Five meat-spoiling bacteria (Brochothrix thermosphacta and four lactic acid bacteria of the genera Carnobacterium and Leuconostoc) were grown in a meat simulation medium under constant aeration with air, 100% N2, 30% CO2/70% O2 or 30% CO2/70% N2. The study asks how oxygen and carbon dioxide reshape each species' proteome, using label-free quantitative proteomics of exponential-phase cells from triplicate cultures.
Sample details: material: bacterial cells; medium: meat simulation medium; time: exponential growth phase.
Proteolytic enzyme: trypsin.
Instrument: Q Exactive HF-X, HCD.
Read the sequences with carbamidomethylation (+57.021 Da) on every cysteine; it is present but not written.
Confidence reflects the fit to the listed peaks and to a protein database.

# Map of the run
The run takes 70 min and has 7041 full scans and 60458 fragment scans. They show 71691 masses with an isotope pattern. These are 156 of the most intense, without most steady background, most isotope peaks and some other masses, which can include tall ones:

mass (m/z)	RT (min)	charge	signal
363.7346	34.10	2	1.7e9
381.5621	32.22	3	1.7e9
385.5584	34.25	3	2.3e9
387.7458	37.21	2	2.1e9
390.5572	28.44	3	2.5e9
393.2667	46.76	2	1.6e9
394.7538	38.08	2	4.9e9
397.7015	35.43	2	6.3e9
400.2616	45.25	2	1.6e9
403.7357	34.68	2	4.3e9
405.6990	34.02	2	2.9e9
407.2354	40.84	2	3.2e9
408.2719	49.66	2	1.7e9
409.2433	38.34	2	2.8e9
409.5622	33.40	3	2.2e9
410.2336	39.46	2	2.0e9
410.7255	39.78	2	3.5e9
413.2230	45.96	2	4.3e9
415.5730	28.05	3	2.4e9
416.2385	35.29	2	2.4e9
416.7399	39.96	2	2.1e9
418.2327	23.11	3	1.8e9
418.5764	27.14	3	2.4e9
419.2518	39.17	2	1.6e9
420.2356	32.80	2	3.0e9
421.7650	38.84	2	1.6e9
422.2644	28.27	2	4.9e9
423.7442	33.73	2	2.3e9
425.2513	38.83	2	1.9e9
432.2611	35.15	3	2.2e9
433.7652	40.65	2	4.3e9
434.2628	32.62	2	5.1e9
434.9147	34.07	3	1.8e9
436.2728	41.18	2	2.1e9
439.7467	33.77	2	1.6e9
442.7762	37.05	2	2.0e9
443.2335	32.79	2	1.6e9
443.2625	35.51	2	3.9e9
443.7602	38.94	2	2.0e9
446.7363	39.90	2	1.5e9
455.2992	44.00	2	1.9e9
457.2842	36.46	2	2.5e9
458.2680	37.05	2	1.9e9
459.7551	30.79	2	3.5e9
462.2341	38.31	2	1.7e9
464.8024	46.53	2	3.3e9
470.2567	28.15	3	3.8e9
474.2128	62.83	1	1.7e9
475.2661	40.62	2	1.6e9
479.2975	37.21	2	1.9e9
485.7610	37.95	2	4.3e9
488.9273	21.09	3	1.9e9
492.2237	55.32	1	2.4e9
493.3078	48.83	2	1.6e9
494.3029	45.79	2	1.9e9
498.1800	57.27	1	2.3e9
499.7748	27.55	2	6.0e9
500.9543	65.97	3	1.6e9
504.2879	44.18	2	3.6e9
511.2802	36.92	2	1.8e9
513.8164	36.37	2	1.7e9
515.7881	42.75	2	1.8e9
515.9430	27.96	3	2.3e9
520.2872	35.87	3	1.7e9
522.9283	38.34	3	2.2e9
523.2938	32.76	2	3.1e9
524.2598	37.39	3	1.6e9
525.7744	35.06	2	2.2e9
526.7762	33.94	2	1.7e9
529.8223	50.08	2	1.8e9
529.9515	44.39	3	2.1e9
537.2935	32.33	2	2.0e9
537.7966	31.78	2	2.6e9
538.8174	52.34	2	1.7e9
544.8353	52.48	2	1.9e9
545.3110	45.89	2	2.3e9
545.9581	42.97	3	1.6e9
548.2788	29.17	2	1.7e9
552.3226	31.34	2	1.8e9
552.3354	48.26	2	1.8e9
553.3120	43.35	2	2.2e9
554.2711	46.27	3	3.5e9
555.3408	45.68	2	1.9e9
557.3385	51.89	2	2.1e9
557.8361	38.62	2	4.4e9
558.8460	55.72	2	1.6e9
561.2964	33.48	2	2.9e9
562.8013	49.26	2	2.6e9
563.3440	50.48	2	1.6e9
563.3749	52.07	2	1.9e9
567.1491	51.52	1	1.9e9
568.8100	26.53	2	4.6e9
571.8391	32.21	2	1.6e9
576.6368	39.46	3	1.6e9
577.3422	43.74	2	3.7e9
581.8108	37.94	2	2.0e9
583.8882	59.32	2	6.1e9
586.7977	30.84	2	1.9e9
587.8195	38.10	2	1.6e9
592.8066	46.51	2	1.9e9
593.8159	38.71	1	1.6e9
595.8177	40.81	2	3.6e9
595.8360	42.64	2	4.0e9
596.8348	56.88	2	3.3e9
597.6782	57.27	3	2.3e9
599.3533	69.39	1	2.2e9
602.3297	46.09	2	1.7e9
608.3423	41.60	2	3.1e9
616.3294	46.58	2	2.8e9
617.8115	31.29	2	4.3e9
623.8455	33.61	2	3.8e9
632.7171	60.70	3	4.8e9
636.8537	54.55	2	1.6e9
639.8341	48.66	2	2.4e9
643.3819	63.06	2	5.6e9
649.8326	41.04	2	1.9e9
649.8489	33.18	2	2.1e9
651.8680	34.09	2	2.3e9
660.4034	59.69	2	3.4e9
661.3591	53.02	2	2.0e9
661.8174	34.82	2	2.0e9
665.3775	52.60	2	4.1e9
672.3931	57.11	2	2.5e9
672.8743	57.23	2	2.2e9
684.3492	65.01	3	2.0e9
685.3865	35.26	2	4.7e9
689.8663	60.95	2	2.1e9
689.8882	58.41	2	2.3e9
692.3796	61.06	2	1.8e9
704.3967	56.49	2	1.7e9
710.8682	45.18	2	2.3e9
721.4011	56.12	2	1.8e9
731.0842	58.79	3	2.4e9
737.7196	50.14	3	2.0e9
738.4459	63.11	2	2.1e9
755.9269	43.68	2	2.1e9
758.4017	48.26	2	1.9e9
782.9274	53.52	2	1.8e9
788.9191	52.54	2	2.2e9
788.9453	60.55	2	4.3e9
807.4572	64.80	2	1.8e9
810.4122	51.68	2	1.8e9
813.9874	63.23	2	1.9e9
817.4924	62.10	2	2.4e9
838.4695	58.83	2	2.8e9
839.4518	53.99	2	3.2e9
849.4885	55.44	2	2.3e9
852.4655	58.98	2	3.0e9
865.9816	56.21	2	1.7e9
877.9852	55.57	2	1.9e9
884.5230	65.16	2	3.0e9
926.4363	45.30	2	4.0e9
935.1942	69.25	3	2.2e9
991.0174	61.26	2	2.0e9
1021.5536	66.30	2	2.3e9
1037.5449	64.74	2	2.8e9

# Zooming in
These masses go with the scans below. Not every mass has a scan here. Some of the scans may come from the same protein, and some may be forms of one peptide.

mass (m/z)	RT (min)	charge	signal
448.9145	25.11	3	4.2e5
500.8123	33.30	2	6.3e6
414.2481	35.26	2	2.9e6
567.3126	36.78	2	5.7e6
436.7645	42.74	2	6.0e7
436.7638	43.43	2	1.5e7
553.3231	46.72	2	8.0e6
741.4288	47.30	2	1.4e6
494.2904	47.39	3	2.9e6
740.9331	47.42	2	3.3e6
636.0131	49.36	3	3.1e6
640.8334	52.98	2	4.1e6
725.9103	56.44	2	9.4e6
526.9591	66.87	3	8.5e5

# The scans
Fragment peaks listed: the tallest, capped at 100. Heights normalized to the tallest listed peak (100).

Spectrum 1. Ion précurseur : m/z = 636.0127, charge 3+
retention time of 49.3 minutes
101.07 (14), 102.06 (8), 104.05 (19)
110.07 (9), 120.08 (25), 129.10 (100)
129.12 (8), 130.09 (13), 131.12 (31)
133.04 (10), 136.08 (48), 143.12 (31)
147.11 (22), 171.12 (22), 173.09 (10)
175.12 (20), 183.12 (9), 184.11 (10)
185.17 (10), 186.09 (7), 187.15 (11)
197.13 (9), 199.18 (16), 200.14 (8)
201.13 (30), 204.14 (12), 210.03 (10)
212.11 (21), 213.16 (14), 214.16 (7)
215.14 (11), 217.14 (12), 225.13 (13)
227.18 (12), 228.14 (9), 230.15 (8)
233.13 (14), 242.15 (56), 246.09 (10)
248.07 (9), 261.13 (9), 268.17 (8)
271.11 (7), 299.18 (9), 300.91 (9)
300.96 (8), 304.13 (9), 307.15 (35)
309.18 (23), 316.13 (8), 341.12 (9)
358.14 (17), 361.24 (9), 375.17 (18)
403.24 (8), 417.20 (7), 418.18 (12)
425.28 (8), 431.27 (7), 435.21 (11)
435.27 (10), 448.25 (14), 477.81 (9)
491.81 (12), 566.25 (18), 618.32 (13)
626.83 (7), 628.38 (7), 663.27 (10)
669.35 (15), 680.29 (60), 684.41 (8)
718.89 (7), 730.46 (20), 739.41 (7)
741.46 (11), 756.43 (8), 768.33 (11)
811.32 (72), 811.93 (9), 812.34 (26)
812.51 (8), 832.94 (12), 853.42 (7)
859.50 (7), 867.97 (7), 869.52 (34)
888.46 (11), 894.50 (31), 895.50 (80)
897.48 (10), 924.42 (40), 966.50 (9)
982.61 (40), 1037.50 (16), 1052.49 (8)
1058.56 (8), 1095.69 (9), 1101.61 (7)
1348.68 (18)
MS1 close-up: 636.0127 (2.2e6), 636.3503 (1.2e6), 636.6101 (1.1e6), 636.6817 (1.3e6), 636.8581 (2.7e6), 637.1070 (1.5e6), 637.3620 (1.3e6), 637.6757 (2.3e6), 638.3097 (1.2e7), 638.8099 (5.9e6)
Candidate sequences:
* LQSTKPTLLIMNMQCK, probability 0.99
From: Ethanolamine utilization protein (CNY62_00170, A0A1D2KU45)
Fragment ions: immonium Q (101.07), immonium M (104.05), y1-H2O (129.10), y1-NH3 (130.09), immonium C(cam) (133.04), y1 (147.11), a2 (214.16), b2-NH3 (225.13), b2 (242.15), y2 (307.15), y3-H2O (417.20), y3-NH3 (418.18), internal-PTLL (425.28), y3 (435.21), b8 2+ (435.27), b9 2+ (491.81), y4 (566.25), y5-NH3 (663.27), y5 (680.29), b7-NH3 (739.41), b7 (756.43), y14 2+ (832.94), b8 (869.52), y15-NH3 2+ (888.46), y7 (924.42), b9 (982.61), y8 (1037.50), b10 (1095.69), y11 (1348.68)

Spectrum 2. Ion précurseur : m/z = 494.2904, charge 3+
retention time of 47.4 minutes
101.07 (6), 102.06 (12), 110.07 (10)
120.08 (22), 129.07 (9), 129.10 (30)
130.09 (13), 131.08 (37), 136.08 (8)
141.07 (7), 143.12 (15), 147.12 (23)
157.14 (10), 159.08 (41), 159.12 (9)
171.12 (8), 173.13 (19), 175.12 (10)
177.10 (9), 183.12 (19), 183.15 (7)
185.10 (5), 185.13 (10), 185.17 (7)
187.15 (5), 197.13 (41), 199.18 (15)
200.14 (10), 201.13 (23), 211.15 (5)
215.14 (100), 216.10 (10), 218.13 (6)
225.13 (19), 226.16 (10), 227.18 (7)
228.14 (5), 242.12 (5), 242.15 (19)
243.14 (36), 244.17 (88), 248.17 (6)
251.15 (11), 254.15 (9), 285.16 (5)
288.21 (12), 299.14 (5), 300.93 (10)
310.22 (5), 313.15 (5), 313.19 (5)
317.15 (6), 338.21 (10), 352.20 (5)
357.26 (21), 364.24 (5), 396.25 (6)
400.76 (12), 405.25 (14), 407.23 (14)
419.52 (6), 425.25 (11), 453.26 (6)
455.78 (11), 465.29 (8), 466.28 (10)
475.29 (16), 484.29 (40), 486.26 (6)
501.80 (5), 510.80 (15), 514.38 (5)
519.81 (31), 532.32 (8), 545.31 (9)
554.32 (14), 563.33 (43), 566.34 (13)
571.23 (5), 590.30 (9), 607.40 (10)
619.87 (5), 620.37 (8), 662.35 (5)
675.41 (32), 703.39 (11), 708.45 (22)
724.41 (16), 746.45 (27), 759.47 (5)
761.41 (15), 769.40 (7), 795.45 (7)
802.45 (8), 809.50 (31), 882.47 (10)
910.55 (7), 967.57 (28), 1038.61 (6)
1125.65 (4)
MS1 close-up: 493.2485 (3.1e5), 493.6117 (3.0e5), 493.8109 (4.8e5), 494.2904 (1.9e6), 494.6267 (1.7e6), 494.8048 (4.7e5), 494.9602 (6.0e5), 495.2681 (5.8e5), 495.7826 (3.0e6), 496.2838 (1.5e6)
Candidate sequences:
* ELLSAGTTTIHLPK, probability 0.99
From: Ethanolamine utilization protein (CNY62_00170, A0A1D2KU45)
Fragment ions: internal-AG-CO (101.07), a1 (102.06), immonium H (110.07), internal-AG (129.07), y1-H2O (129.10), y1-NH3 (130.09), internal-SA-CO (131.08), internal-SA-H2O (141.07), y1 (147.12), internal-SA (159.08), internal-LS-CO (173.13), internal-LS-H2O (183.12), internal-LP-CO (183.15), internal-LL-CO (199.18), internal-LS (201.13), internal-LP (211.15), a2 (215.14), internal-SAG (216.10), b2-H2O (225.13), y2-H2O (226.16), internal-LL (227.18), b2 (243.14), y2 (244.17), internal-IH (251.15), internal-SAGT (317.15), b3-H2O (338.21), internal-TIH (352.20), y3 (357.26), internal-IHL (364.24), y7-H2O 2+ (396.25), y7 2+ (405.25), b4-H2O (425.25), y8 2+ (455.78), internal-TIHL (465.29), y9-H2O 2+ (475.29), y9 2+ (484.29), y10-H2O 2+ (510.80), y10 2+ (519.81), y11-H2O 2+ (554.32), y11 2+ (563.33), y5 (607.40), y12 2+ (619.87), y12 2+ isotope (620.37), y6 (708.45), y7 (809.50), y8 (910.55), y9 (967.57), y10 (1038.61), y11 (1125.65)

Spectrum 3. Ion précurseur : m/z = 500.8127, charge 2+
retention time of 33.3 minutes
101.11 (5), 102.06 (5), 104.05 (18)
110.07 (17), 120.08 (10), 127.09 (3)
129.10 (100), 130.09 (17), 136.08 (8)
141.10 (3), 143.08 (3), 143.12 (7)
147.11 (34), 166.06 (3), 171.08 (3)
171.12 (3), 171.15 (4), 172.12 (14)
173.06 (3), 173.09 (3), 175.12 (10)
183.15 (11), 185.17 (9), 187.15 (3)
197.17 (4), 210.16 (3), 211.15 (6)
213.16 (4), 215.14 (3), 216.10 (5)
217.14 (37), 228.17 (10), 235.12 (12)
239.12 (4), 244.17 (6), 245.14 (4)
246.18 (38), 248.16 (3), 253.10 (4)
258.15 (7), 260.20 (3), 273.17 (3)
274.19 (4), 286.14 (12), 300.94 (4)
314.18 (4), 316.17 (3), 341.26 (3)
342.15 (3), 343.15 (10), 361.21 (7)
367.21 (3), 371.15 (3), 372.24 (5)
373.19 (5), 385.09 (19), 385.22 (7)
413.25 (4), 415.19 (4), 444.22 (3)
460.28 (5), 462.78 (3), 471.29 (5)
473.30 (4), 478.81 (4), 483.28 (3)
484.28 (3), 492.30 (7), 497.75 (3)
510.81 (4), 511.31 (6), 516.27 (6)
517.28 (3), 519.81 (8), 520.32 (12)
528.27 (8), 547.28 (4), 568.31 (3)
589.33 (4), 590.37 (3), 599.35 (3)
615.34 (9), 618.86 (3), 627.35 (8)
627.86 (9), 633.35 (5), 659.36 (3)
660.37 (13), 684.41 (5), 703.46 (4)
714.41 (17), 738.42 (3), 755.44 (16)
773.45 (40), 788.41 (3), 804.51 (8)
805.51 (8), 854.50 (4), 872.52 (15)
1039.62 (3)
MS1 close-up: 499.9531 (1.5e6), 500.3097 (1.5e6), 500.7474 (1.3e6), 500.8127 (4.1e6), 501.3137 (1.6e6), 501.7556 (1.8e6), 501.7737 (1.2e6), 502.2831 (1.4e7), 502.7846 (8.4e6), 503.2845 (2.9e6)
Candidate sequences:
* KVLAEVDVK, probability 0.99
From: Ethanolamine utilization protein (CNY62_00170, A0A1D2KU45)
Fragment ions: a1 (101.11), immonium E (102.06), y1-H2O (129.10), y1-NH3 (130.09), y1 (147.11), b2-H2O (210.16), b2-NH3 (211.15), b2 (228.17), y2 (246.18), internal-LAE (314.18), b3 (341.26), y3 (361.21), internal-VLAE (413.25), internal-AEVD (415.19), y4 (460.28), p-NH3 2+ (492.30), y5 (589.33), y6 (660.37), b7-NH3 (738.42), b7 (755.44), y7 (773.45), b8 (854.50), y8 (872.52)

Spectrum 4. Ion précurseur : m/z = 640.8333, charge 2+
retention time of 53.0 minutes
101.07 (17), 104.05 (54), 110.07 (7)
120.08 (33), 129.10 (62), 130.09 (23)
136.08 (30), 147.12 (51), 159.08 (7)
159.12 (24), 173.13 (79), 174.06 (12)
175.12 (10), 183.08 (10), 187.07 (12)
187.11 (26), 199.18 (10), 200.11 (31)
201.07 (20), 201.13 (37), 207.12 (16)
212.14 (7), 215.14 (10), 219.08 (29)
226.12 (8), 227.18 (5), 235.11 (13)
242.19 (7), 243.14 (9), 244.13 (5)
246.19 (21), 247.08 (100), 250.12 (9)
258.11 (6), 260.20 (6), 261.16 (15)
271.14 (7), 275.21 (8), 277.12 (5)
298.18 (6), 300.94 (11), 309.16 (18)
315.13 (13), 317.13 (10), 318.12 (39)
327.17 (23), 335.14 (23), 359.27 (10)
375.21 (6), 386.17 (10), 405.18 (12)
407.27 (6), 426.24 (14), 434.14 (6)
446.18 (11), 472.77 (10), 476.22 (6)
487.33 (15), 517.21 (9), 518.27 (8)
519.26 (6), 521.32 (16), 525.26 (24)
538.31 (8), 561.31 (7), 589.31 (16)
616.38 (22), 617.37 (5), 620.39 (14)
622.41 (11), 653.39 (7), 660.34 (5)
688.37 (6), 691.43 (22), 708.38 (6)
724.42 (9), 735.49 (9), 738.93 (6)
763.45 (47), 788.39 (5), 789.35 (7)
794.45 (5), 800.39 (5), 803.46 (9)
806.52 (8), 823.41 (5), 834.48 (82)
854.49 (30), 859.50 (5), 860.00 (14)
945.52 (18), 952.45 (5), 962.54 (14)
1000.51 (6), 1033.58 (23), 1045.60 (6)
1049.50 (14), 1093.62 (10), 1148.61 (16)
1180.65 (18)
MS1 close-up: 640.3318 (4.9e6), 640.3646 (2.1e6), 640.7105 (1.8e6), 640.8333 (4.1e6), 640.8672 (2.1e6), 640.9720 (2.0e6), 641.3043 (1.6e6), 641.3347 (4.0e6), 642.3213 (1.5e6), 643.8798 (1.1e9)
Candidate sequences:
* MDAQAFEQLVK isolated at M+1, probability 0.99
From: Ethanolamine utilization protein (CNY62_00170, A0A1D2KU45)
Fragment ions: immonium Q (101.07), immonium M (104.05), immonium F (120.08), y1-H2O (129.10), y1-NH3 (130.09), y1 (147.12), a2 (219.08), y2 (246.19), b2 (247.08), internal-AQA (271.14), internal-DAQ (315.13), b3 (318.12), y3 (359.27), internal-DAQA (386.17), internal-FEQ (405.18), b4 (446.18), y8-H2O 2+ (472.77), internal-QAFE (476.22), y4 (487.33), b5 (517.21), y5 (616.38), y6 (763.45), y7 (834.48), y8-NH3 (945.52), y8 (962.54), y9 (1033.58), y10 (1148.61)

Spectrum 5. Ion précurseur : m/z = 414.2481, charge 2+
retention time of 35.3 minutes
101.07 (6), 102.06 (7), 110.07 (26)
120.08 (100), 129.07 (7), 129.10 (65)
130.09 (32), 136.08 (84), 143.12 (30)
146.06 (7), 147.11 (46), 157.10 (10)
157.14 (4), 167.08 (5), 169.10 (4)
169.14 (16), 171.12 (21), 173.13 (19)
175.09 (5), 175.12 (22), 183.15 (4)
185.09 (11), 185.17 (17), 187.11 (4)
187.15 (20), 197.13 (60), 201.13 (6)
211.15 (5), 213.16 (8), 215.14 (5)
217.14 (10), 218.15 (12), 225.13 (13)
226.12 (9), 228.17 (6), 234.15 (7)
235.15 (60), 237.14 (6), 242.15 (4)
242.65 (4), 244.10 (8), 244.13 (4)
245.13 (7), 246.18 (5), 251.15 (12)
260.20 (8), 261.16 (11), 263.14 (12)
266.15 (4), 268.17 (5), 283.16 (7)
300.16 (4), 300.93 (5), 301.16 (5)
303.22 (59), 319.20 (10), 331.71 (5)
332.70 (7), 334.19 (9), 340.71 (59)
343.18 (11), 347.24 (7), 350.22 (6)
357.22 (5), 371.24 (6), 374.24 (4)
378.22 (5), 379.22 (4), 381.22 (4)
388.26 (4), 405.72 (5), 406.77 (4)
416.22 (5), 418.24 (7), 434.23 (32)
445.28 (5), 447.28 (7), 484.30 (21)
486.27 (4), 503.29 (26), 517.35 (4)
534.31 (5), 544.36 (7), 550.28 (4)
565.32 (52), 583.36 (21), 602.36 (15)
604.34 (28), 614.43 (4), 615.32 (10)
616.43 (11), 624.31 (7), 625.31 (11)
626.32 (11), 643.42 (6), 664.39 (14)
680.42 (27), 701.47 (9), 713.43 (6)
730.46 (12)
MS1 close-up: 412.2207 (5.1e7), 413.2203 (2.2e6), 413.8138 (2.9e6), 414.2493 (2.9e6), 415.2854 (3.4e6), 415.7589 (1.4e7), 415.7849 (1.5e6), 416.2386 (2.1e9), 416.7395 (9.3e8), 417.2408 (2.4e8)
Candidate sequences:
* FPVHLSK, probability 0.95
From: Ethanolamine utilization protein (CNY62_00170, A0A1D2KU45)
Fragment ions: immonium H (110.07), immonium F (120.08), y1-H2O (129.10), y1-NH3 (130.09), y1 (147.11), a2 (217.14), y2 (234.15), y4 2+ (242.65), b2 (245.13), y6-H2O 2+ (331.71), internal-PVH (334.19), y6 2+ (340.71), y3 (347.24), internal-VHL (350.22), internal-PVHL (447.28), y4 (484.30), internal-PVHLS (534.31), y5 (583.36), y6 (680.42)

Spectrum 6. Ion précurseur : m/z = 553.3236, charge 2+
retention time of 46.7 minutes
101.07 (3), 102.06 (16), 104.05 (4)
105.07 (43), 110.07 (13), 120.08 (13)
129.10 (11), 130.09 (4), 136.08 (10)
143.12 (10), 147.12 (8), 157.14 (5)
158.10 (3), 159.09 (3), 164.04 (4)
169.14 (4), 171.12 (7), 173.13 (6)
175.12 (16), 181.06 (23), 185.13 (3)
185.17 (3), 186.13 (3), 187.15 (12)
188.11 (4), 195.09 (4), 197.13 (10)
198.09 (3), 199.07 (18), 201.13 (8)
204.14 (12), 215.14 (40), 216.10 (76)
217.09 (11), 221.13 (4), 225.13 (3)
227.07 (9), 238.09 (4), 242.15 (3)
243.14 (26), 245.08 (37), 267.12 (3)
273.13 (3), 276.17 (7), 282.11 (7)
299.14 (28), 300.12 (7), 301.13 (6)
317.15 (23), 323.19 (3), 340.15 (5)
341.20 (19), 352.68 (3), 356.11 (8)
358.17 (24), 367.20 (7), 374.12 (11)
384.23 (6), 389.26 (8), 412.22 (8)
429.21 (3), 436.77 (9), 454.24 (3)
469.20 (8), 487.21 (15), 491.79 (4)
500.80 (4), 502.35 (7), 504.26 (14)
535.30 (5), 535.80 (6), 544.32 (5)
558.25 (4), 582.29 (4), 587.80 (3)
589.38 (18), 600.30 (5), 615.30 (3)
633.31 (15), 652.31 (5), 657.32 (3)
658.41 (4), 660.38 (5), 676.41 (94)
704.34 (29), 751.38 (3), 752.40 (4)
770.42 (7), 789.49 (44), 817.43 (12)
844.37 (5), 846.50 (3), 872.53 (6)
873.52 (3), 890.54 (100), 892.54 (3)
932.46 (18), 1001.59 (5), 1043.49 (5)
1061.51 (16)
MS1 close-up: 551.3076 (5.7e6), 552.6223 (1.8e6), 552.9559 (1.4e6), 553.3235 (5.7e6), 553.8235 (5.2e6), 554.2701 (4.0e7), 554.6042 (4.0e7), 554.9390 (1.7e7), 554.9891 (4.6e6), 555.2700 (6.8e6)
Candidate sequences:
* SQTISSLLTR, probability 0.99
From: Folate transporter (BTBSAS_250015, A0A291KFC6)
Fragment ions: immonium Q (101.07), y1-NH3 (158.10), y1 (175.12), a2 (188.11), b2-H2O (198.09), b2-NH3 (199.07), b2 (216.10), y2 (276.17), b3-H2O (299.14), b3-NH3 (300.12), b3 (317.15), y3 (389.26), b4-H2O (412.22), y8-H2O 2+ (436.77), y9-H2O 2+ (500.80), y4 (502.35), p-H2O 2+ (544.32), y5 (589.38), y6 (676.41), y7 (789.49), y8-H2O (872.53), y8-NH3 (873.52), y8 (890.54)
Looks chimeric with: IEDELEDLAEYHGK, charge 3, m/z 554.27; its peaks: y1 (147.12), y2 (204.14), b2 (243.14), y3 (341.20), b3 (358.17), b4 (487.21), y4 (504.26), y5 (633.31), y6 (704.34), y7 (817.43), b7 (844.37), y8 (932.46), y9 (1061.51)

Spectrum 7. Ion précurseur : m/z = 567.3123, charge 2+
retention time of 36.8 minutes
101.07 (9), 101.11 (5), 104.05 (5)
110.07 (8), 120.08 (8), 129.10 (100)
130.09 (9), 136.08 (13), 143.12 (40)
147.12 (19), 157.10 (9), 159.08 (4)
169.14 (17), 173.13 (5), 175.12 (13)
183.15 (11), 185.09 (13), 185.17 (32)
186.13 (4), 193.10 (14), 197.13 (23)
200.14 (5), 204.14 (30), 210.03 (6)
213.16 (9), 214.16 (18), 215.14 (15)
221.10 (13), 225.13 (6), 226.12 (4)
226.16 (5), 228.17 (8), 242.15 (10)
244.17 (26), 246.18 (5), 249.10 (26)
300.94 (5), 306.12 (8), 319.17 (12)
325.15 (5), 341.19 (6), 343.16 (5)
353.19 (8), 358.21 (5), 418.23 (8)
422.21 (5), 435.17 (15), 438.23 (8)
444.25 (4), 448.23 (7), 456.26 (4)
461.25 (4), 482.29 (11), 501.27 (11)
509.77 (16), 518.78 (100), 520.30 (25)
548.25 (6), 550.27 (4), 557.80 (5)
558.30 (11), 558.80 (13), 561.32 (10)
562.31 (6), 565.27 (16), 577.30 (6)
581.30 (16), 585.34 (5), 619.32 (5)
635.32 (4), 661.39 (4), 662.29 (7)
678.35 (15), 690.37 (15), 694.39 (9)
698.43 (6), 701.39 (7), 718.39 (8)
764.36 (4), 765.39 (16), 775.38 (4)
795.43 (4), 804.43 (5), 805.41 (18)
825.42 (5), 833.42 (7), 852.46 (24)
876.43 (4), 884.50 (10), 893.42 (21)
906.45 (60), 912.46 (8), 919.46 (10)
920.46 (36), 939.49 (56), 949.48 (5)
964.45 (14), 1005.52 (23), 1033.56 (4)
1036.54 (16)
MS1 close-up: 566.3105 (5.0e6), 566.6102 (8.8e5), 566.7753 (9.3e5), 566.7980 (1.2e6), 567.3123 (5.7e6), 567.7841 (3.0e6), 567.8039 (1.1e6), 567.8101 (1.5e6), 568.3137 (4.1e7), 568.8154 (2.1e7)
Candidate sequences:
* KVTDELLCR, probability 0.90
From: Ethanolamine utilization protein (CNY62_00170, A0A1D2KU45)
Fragment ions: a1 (101.11), y1 (175.12), b2 (228.17), b4 (444.25), p-H2O 2+ (558.30), p-NH3 2+ (558.80), y5 (690.37), y7 (906.45), y8 (1005.52)

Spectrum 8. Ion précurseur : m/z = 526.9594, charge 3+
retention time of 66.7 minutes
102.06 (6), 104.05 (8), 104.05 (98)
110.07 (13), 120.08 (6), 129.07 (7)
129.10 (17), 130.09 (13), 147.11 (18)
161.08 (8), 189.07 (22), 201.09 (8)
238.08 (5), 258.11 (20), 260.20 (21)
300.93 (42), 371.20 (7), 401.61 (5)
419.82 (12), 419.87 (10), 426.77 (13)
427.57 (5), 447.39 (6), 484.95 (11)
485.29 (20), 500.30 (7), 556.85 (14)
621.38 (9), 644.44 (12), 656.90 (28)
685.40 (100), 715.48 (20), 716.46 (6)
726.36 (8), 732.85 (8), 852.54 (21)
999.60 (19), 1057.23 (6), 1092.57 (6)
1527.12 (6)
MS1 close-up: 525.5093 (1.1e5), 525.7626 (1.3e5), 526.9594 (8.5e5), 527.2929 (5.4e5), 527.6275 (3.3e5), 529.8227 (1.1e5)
Candidate sequences: none found

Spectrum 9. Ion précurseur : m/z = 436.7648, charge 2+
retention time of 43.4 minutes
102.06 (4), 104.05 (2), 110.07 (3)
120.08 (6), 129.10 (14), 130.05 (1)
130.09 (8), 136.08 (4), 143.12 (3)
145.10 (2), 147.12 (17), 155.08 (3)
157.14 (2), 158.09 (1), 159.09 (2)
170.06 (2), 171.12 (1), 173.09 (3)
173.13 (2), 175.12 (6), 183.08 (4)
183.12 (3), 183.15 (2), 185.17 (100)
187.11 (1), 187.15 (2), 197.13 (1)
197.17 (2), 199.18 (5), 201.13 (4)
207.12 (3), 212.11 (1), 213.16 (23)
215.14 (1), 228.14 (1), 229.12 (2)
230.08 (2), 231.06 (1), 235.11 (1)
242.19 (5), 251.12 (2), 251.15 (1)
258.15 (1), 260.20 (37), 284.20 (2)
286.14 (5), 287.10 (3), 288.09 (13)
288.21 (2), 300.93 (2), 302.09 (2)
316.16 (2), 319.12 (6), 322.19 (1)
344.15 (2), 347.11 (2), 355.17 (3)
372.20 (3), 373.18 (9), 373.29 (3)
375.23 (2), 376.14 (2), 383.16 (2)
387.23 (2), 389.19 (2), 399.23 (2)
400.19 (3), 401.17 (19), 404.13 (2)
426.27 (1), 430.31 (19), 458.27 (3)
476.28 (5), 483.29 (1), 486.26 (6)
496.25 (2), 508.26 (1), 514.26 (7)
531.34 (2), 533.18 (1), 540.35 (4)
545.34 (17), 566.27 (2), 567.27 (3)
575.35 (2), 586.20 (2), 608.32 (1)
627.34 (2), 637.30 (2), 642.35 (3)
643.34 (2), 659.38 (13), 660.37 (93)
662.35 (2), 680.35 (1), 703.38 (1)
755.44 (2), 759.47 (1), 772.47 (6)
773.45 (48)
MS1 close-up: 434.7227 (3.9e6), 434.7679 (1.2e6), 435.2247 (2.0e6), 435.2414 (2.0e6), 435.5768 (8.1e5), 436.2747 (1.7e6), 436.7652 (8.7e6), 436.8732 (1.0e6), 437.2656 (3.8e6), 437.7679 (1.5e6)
Compared with scan 3, this peptide measures about 128.10 Da lighter. Recurring here: scan 3's y1, y6 and y7. Moved by the same mass: that scan's b3 to 213.16 (b2 here), b7 to 627.34 (b6 here).
Candidate sequences:
* VLAEVDVK, probability 0.55
From: Ethanolamine utilization protein (CNY62_00170, A0A1D2KU45), if the peptide is right
Fragment ions: immonium E (102.06), y1-H2O (129.10), y1-NH3 (130.09), y1 (147.12), a2 (185.17), internal-EV-CO (201.13), b2 (213.16), internal-EV (229.12), b3 (284.20), internal-EVD (344.15), y7 2+ (387.23), b6 (627.34), y6-H2O (642.35), y6-NH3 (643.34), y6 (660.37), y7-H2O (755.44), y7 (773.45)

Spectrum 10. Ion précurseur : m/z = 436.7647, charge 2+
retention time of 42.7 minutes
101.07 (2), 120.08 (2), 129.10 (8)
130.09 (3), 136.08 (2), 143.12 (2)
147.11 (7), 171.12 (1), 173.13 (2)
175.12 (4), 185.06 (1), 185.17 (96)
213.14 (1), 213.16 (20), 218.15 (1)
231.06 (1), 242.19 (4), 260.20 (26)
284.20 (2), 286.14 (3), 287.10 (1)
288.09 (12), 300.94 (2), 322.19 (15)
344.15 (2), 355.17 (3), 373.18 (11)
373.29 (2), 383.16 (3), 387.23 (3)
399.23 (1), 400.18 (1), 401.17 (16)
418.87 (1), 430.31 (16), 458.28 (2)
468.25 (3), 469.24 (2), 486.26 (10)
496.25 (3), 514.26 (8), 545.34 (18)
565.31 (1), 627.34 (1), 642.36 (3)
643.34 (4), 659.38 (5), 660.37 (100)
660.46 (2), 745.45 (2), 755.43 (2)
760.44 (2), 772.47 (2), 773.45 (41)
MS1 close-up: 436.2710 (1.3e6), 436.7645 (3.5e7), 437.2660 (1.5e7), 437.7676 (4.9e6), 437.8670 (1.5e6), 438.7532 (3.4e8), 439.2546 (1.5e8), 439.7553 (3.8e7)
Against scan 3, the neutral mass is about 128.10 Da lighter. The peaks in common include that scan's y1, y6 and y7. Shifted by that mass: scan 3's b3 to 213.16 (b2 here), b7 to 627.34 (b6 here).
Candidate sequences:
* VLAEVDVK, probability 0.65
From: Ethanolamine utilization protein (CNY62_00170, A0A1D2KU45), if the peptide is right
Fragment ions: y1-H2O (129.10), y1-NH3 (130.09), y1 (147.11), a2 (185.17), b2 (213.16), b3 (284.20), internal-EVD (344.15), y7 2+ (387.23), b6 (627.34), y6-H2O (642.36), y6-NH3 (643.34), y6 (660.37), y7-H2O (755.43), y7 (773.45)

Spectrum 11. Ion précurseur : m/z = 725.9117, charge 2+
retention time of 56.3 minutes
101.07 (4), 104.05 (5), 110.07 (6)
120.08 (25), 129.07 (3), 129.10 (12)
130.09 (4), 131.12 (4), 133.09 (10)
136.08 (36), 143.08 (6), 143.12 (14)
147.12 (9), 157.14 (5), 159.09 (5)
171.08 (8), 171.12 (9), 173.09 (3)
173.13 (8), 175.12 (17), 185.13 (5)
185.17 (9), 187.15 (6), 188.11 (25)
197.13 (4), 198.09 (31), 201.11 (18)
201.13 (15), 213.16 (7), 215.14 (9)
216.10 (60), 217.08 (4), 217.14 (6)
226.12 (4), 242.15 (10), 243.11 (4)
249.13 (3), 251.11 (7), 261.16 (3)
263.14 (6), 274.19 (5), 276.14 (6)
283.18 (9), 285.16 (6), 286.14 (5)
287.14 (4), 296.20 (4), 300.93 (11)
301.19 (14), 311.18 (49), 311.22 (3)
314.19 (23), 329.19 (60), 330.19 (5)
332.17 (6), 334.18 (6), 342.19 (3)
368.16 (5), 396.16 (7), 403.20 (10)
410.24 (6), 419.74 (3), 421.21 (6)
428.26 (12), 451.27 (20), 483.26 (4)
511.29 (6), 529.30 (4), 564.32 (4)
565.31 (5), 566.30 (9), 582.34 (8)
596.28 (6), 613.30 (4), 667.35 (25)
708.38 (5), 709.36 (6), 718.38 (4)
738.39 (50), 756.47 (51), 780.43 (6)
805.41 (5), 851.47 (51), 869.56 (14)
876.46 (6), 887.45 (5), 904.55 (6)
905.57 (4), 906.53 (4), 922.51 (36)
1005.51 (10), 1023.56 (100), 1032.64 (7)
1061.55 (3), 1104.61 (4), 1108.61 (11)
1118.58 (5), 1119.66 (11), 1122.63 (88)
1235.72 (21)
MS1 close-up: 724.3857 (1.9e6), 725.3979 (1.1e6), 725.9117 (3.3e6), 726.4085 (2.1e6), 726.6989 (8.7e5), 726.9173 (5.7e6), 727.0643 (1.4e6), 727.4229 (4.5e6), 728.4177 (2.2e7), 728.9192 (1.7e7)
Candidate sequences:
* NTIVTALATDYIR, probability 0.99
From: Ethanolamine utilization protein (CNY62_00170, A0A1D2KU45)
Fragment ions: immonium Y (136.08), internal-AL-CO (157.14), internal-TA (173.09), internal-VT-CO (173.13), y1 (175.12), internal-AL (185.13), internal-IV-CO (185.17), internal-TI-CO (187.15), a2 (188.11), internal-TI-H2O (197.13), b2-H2O (198.09), internal-VT (201.13), internal-IV (213.16), internal-TI (215.14), b2 (216.10), internal-TD (217.08), a3 (301.19), b3-H2O (311.18), b3 (329.19), b4-H2O (410.24), b4 (428.26), y3 (451.27), b5-H2O (511.29), b5 (529.30), y4 (566.30), b6-H2O (582.34), y5 (667.35), y6 (738.39), y7 (851.47), y8 (922.51), y9 (1023.56), y10-H2O (1104.61), y10 (1122.63), y11 (1235.72)

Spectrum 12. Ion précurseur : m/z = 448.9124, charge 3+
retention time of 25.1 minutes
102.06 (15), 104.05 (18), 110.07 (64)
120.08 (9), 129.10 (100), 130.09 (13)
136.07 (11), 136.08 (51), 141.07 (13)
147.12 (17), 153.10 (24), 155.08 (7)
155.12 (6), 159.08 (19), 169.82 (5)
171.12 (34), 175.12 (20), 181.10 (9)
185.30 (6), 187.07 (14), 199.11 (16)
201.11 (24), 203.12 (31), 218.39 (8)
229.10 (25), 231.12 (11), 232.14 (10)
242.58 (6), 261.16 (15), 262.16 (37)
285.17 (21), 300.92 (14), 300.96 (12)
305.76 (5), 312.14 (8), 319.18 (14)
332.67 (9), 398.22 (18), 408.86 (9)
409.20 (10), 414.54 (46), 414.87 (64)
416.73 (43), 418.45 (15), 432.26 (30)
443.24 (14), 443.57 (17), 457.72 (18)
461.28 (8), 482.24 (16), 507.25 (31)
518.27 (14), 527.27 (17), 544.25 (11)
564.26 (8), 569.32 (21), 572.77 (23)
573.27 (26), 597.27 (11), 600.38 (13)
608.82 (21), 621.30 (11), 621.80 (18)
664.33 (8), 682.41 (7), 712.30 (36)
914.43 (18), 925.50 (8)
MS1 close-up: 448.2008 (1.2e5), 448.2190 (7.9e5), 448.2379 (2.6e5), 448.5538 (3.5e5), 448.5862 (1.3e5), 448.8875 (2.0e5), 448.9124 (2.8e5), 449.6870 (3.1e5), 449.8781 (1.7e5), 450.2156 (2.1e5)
Candidate sequences:
* KYQNELHGTVR, probability 0.99
From: Putative amidohydrolase, amaA (BTBSAS_40081, A0A2X0QXY6)
Fragment ions: immonium E (102.06), immonium H (110.07), immonium Y (136.08), y1 (175.12), y5 2+ (285.17), y4 (432.26), p-NH3 3+ (443.24), b9-H2O 2+ (527.27), y5 (569.32), y10 2+ (608.82), y6 (682.41), y8 (925.50)

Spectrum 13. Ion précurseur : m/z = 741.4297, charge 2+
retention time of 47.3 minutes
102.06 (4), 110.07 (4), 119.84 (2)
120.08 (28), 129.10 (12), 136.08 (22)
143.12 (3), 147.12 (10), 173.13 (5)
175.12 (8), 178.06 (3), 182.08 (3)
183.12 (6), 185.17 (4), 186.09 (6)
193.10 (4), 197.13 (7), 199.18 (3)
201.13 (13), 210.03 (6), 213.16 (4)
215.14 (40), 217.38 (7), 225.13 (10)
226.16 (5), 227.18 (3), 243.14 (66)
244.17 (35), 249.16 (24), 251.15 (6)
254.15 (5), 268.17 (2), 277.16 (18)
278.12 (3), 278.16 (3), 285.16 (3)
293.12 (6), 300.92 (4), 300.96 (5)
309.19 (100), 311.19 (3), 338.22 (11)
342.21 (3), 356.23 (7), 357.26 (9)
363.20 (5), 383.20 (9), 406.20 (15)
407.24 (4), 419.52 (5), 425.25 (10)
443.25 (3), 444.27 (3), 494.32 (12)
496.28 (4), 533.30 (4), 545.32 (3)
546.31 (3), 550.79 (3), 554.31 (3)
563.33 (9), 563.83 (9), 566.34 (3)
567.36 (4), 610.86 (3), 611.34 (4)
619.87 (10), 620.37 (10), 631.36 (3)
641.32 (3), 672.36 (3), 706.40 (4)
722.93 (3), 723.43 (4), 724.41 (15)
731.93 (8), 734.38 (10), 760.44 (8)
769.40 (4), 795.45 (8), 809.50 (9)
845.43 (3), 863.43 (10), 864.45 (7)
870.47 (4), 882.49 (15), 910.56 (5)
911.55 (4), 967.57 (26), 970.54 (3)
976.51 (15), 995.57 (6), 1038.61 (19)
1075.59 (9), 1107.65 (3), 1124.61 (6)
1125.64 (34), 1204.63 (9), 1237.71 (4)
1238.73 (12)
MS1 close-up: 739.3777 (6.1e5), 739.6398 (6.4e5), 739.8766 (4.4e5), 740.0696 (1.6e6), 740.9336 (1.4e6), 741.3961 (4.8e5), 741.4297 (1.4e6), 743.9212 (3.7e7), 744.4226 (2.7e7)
Candidate sequences:
* ELLSAGTTTIHLPK isolated at M+1, probability 0.99
From: Ethanolamine utilization protein (CNY62_00170, A0A1D2KU45)
Fragment ions: a1 (102.06), immonium H (110.07), y1-H2O (129.10), y1 (147.12), a2 (215.14), b2-H2O (225.13), y2-H2O (226.16), b2 (243.14), y2 (244.17), b3-H2O (338.22), b3 (356.23), y3 (357.26), b4-H2O (425.25), b4 (443.25), y4 (494.32), b5-H2O (496.28), y11-H2O 2+ (554.31), y11 2+ (563.33), y11 2+ isotope (563.83), y12-H2O 2+ (610.86), y12 2+ (619.87), b7 (672.36), p-H2O 2+ (731.93), y7 (809.50), y8 (910.56), y9 (967.57), y10 (1038.61), y11-H2O (1107.65), b11 (1124.61), y11 (1125.64), b12 (1237.71), y12 (1238.73)

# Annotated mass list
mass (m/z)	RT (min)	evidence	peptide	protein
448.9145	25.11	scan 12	KYQNELHGTVR	Putative amidohydrolase, amaA (A0A2X0QXY6)
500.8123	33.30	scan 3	KVLAEVDVK	Ethanolamine utilization protein (A0A1D2KU45)
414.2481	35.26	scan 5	FPVHLSK	Ethanolamine utilization protein (A0A1D2KU45)
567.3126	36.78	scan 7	KVTDELLCR	Ethanolamine utilization protein (A0A1D2KU45)
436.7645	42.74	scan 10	VLAEVDVK (uncertain)	Ethanolamine utilization protein (A0A1D2KU45), if the peptide is right
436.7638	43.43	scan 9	VLAEVDVK (uncertain)	Ethanolamine utilization protein (A0A1D2KU45), if the peptide is right
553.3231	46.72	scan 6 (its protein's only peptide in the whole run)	SQTISSLLTR	Folate transporter (A0A291KFC6) (rests on one peptide)
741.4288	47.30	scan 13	ELLSAGTTTIHLPK isolated at M+1	Ethanolamine utilization protein (A0A1D2KU45)
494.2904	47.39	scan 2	ELLSAGTTTIHLPK	Ethanolamine utilization protein (A0A1D2KU45)
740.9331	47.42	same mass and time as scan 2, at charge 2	ELLSAGTTTIHLPK	Ethanolamine utilization protein (A0A1D2KU45)
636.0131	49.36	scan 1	LQSTKPTLLIMNMQCK	Ethanolamine utilization protein (A0A1D2KU45)
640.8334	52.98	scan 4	MDAQAFEQLVK isolated at M+1	Ethanolamine utilization protein (A0A1D2KU45)
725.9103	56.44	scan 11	NTIVTALATDYIR	Ethanolamine utilization protein (A0A1D2KU45)
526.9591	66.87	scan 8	no label	-

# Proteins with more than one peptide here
- Scans 1, 2, 3, 4, 5, 7, 11 and 13: 7 peptides of Ethanolamine utilization protein (CNY62_00170, A0A1D2KU45). These scans cover residues 1-36, 144-150 and 160-195 of its 204 residues. Scans 9 and 10 may belong here too.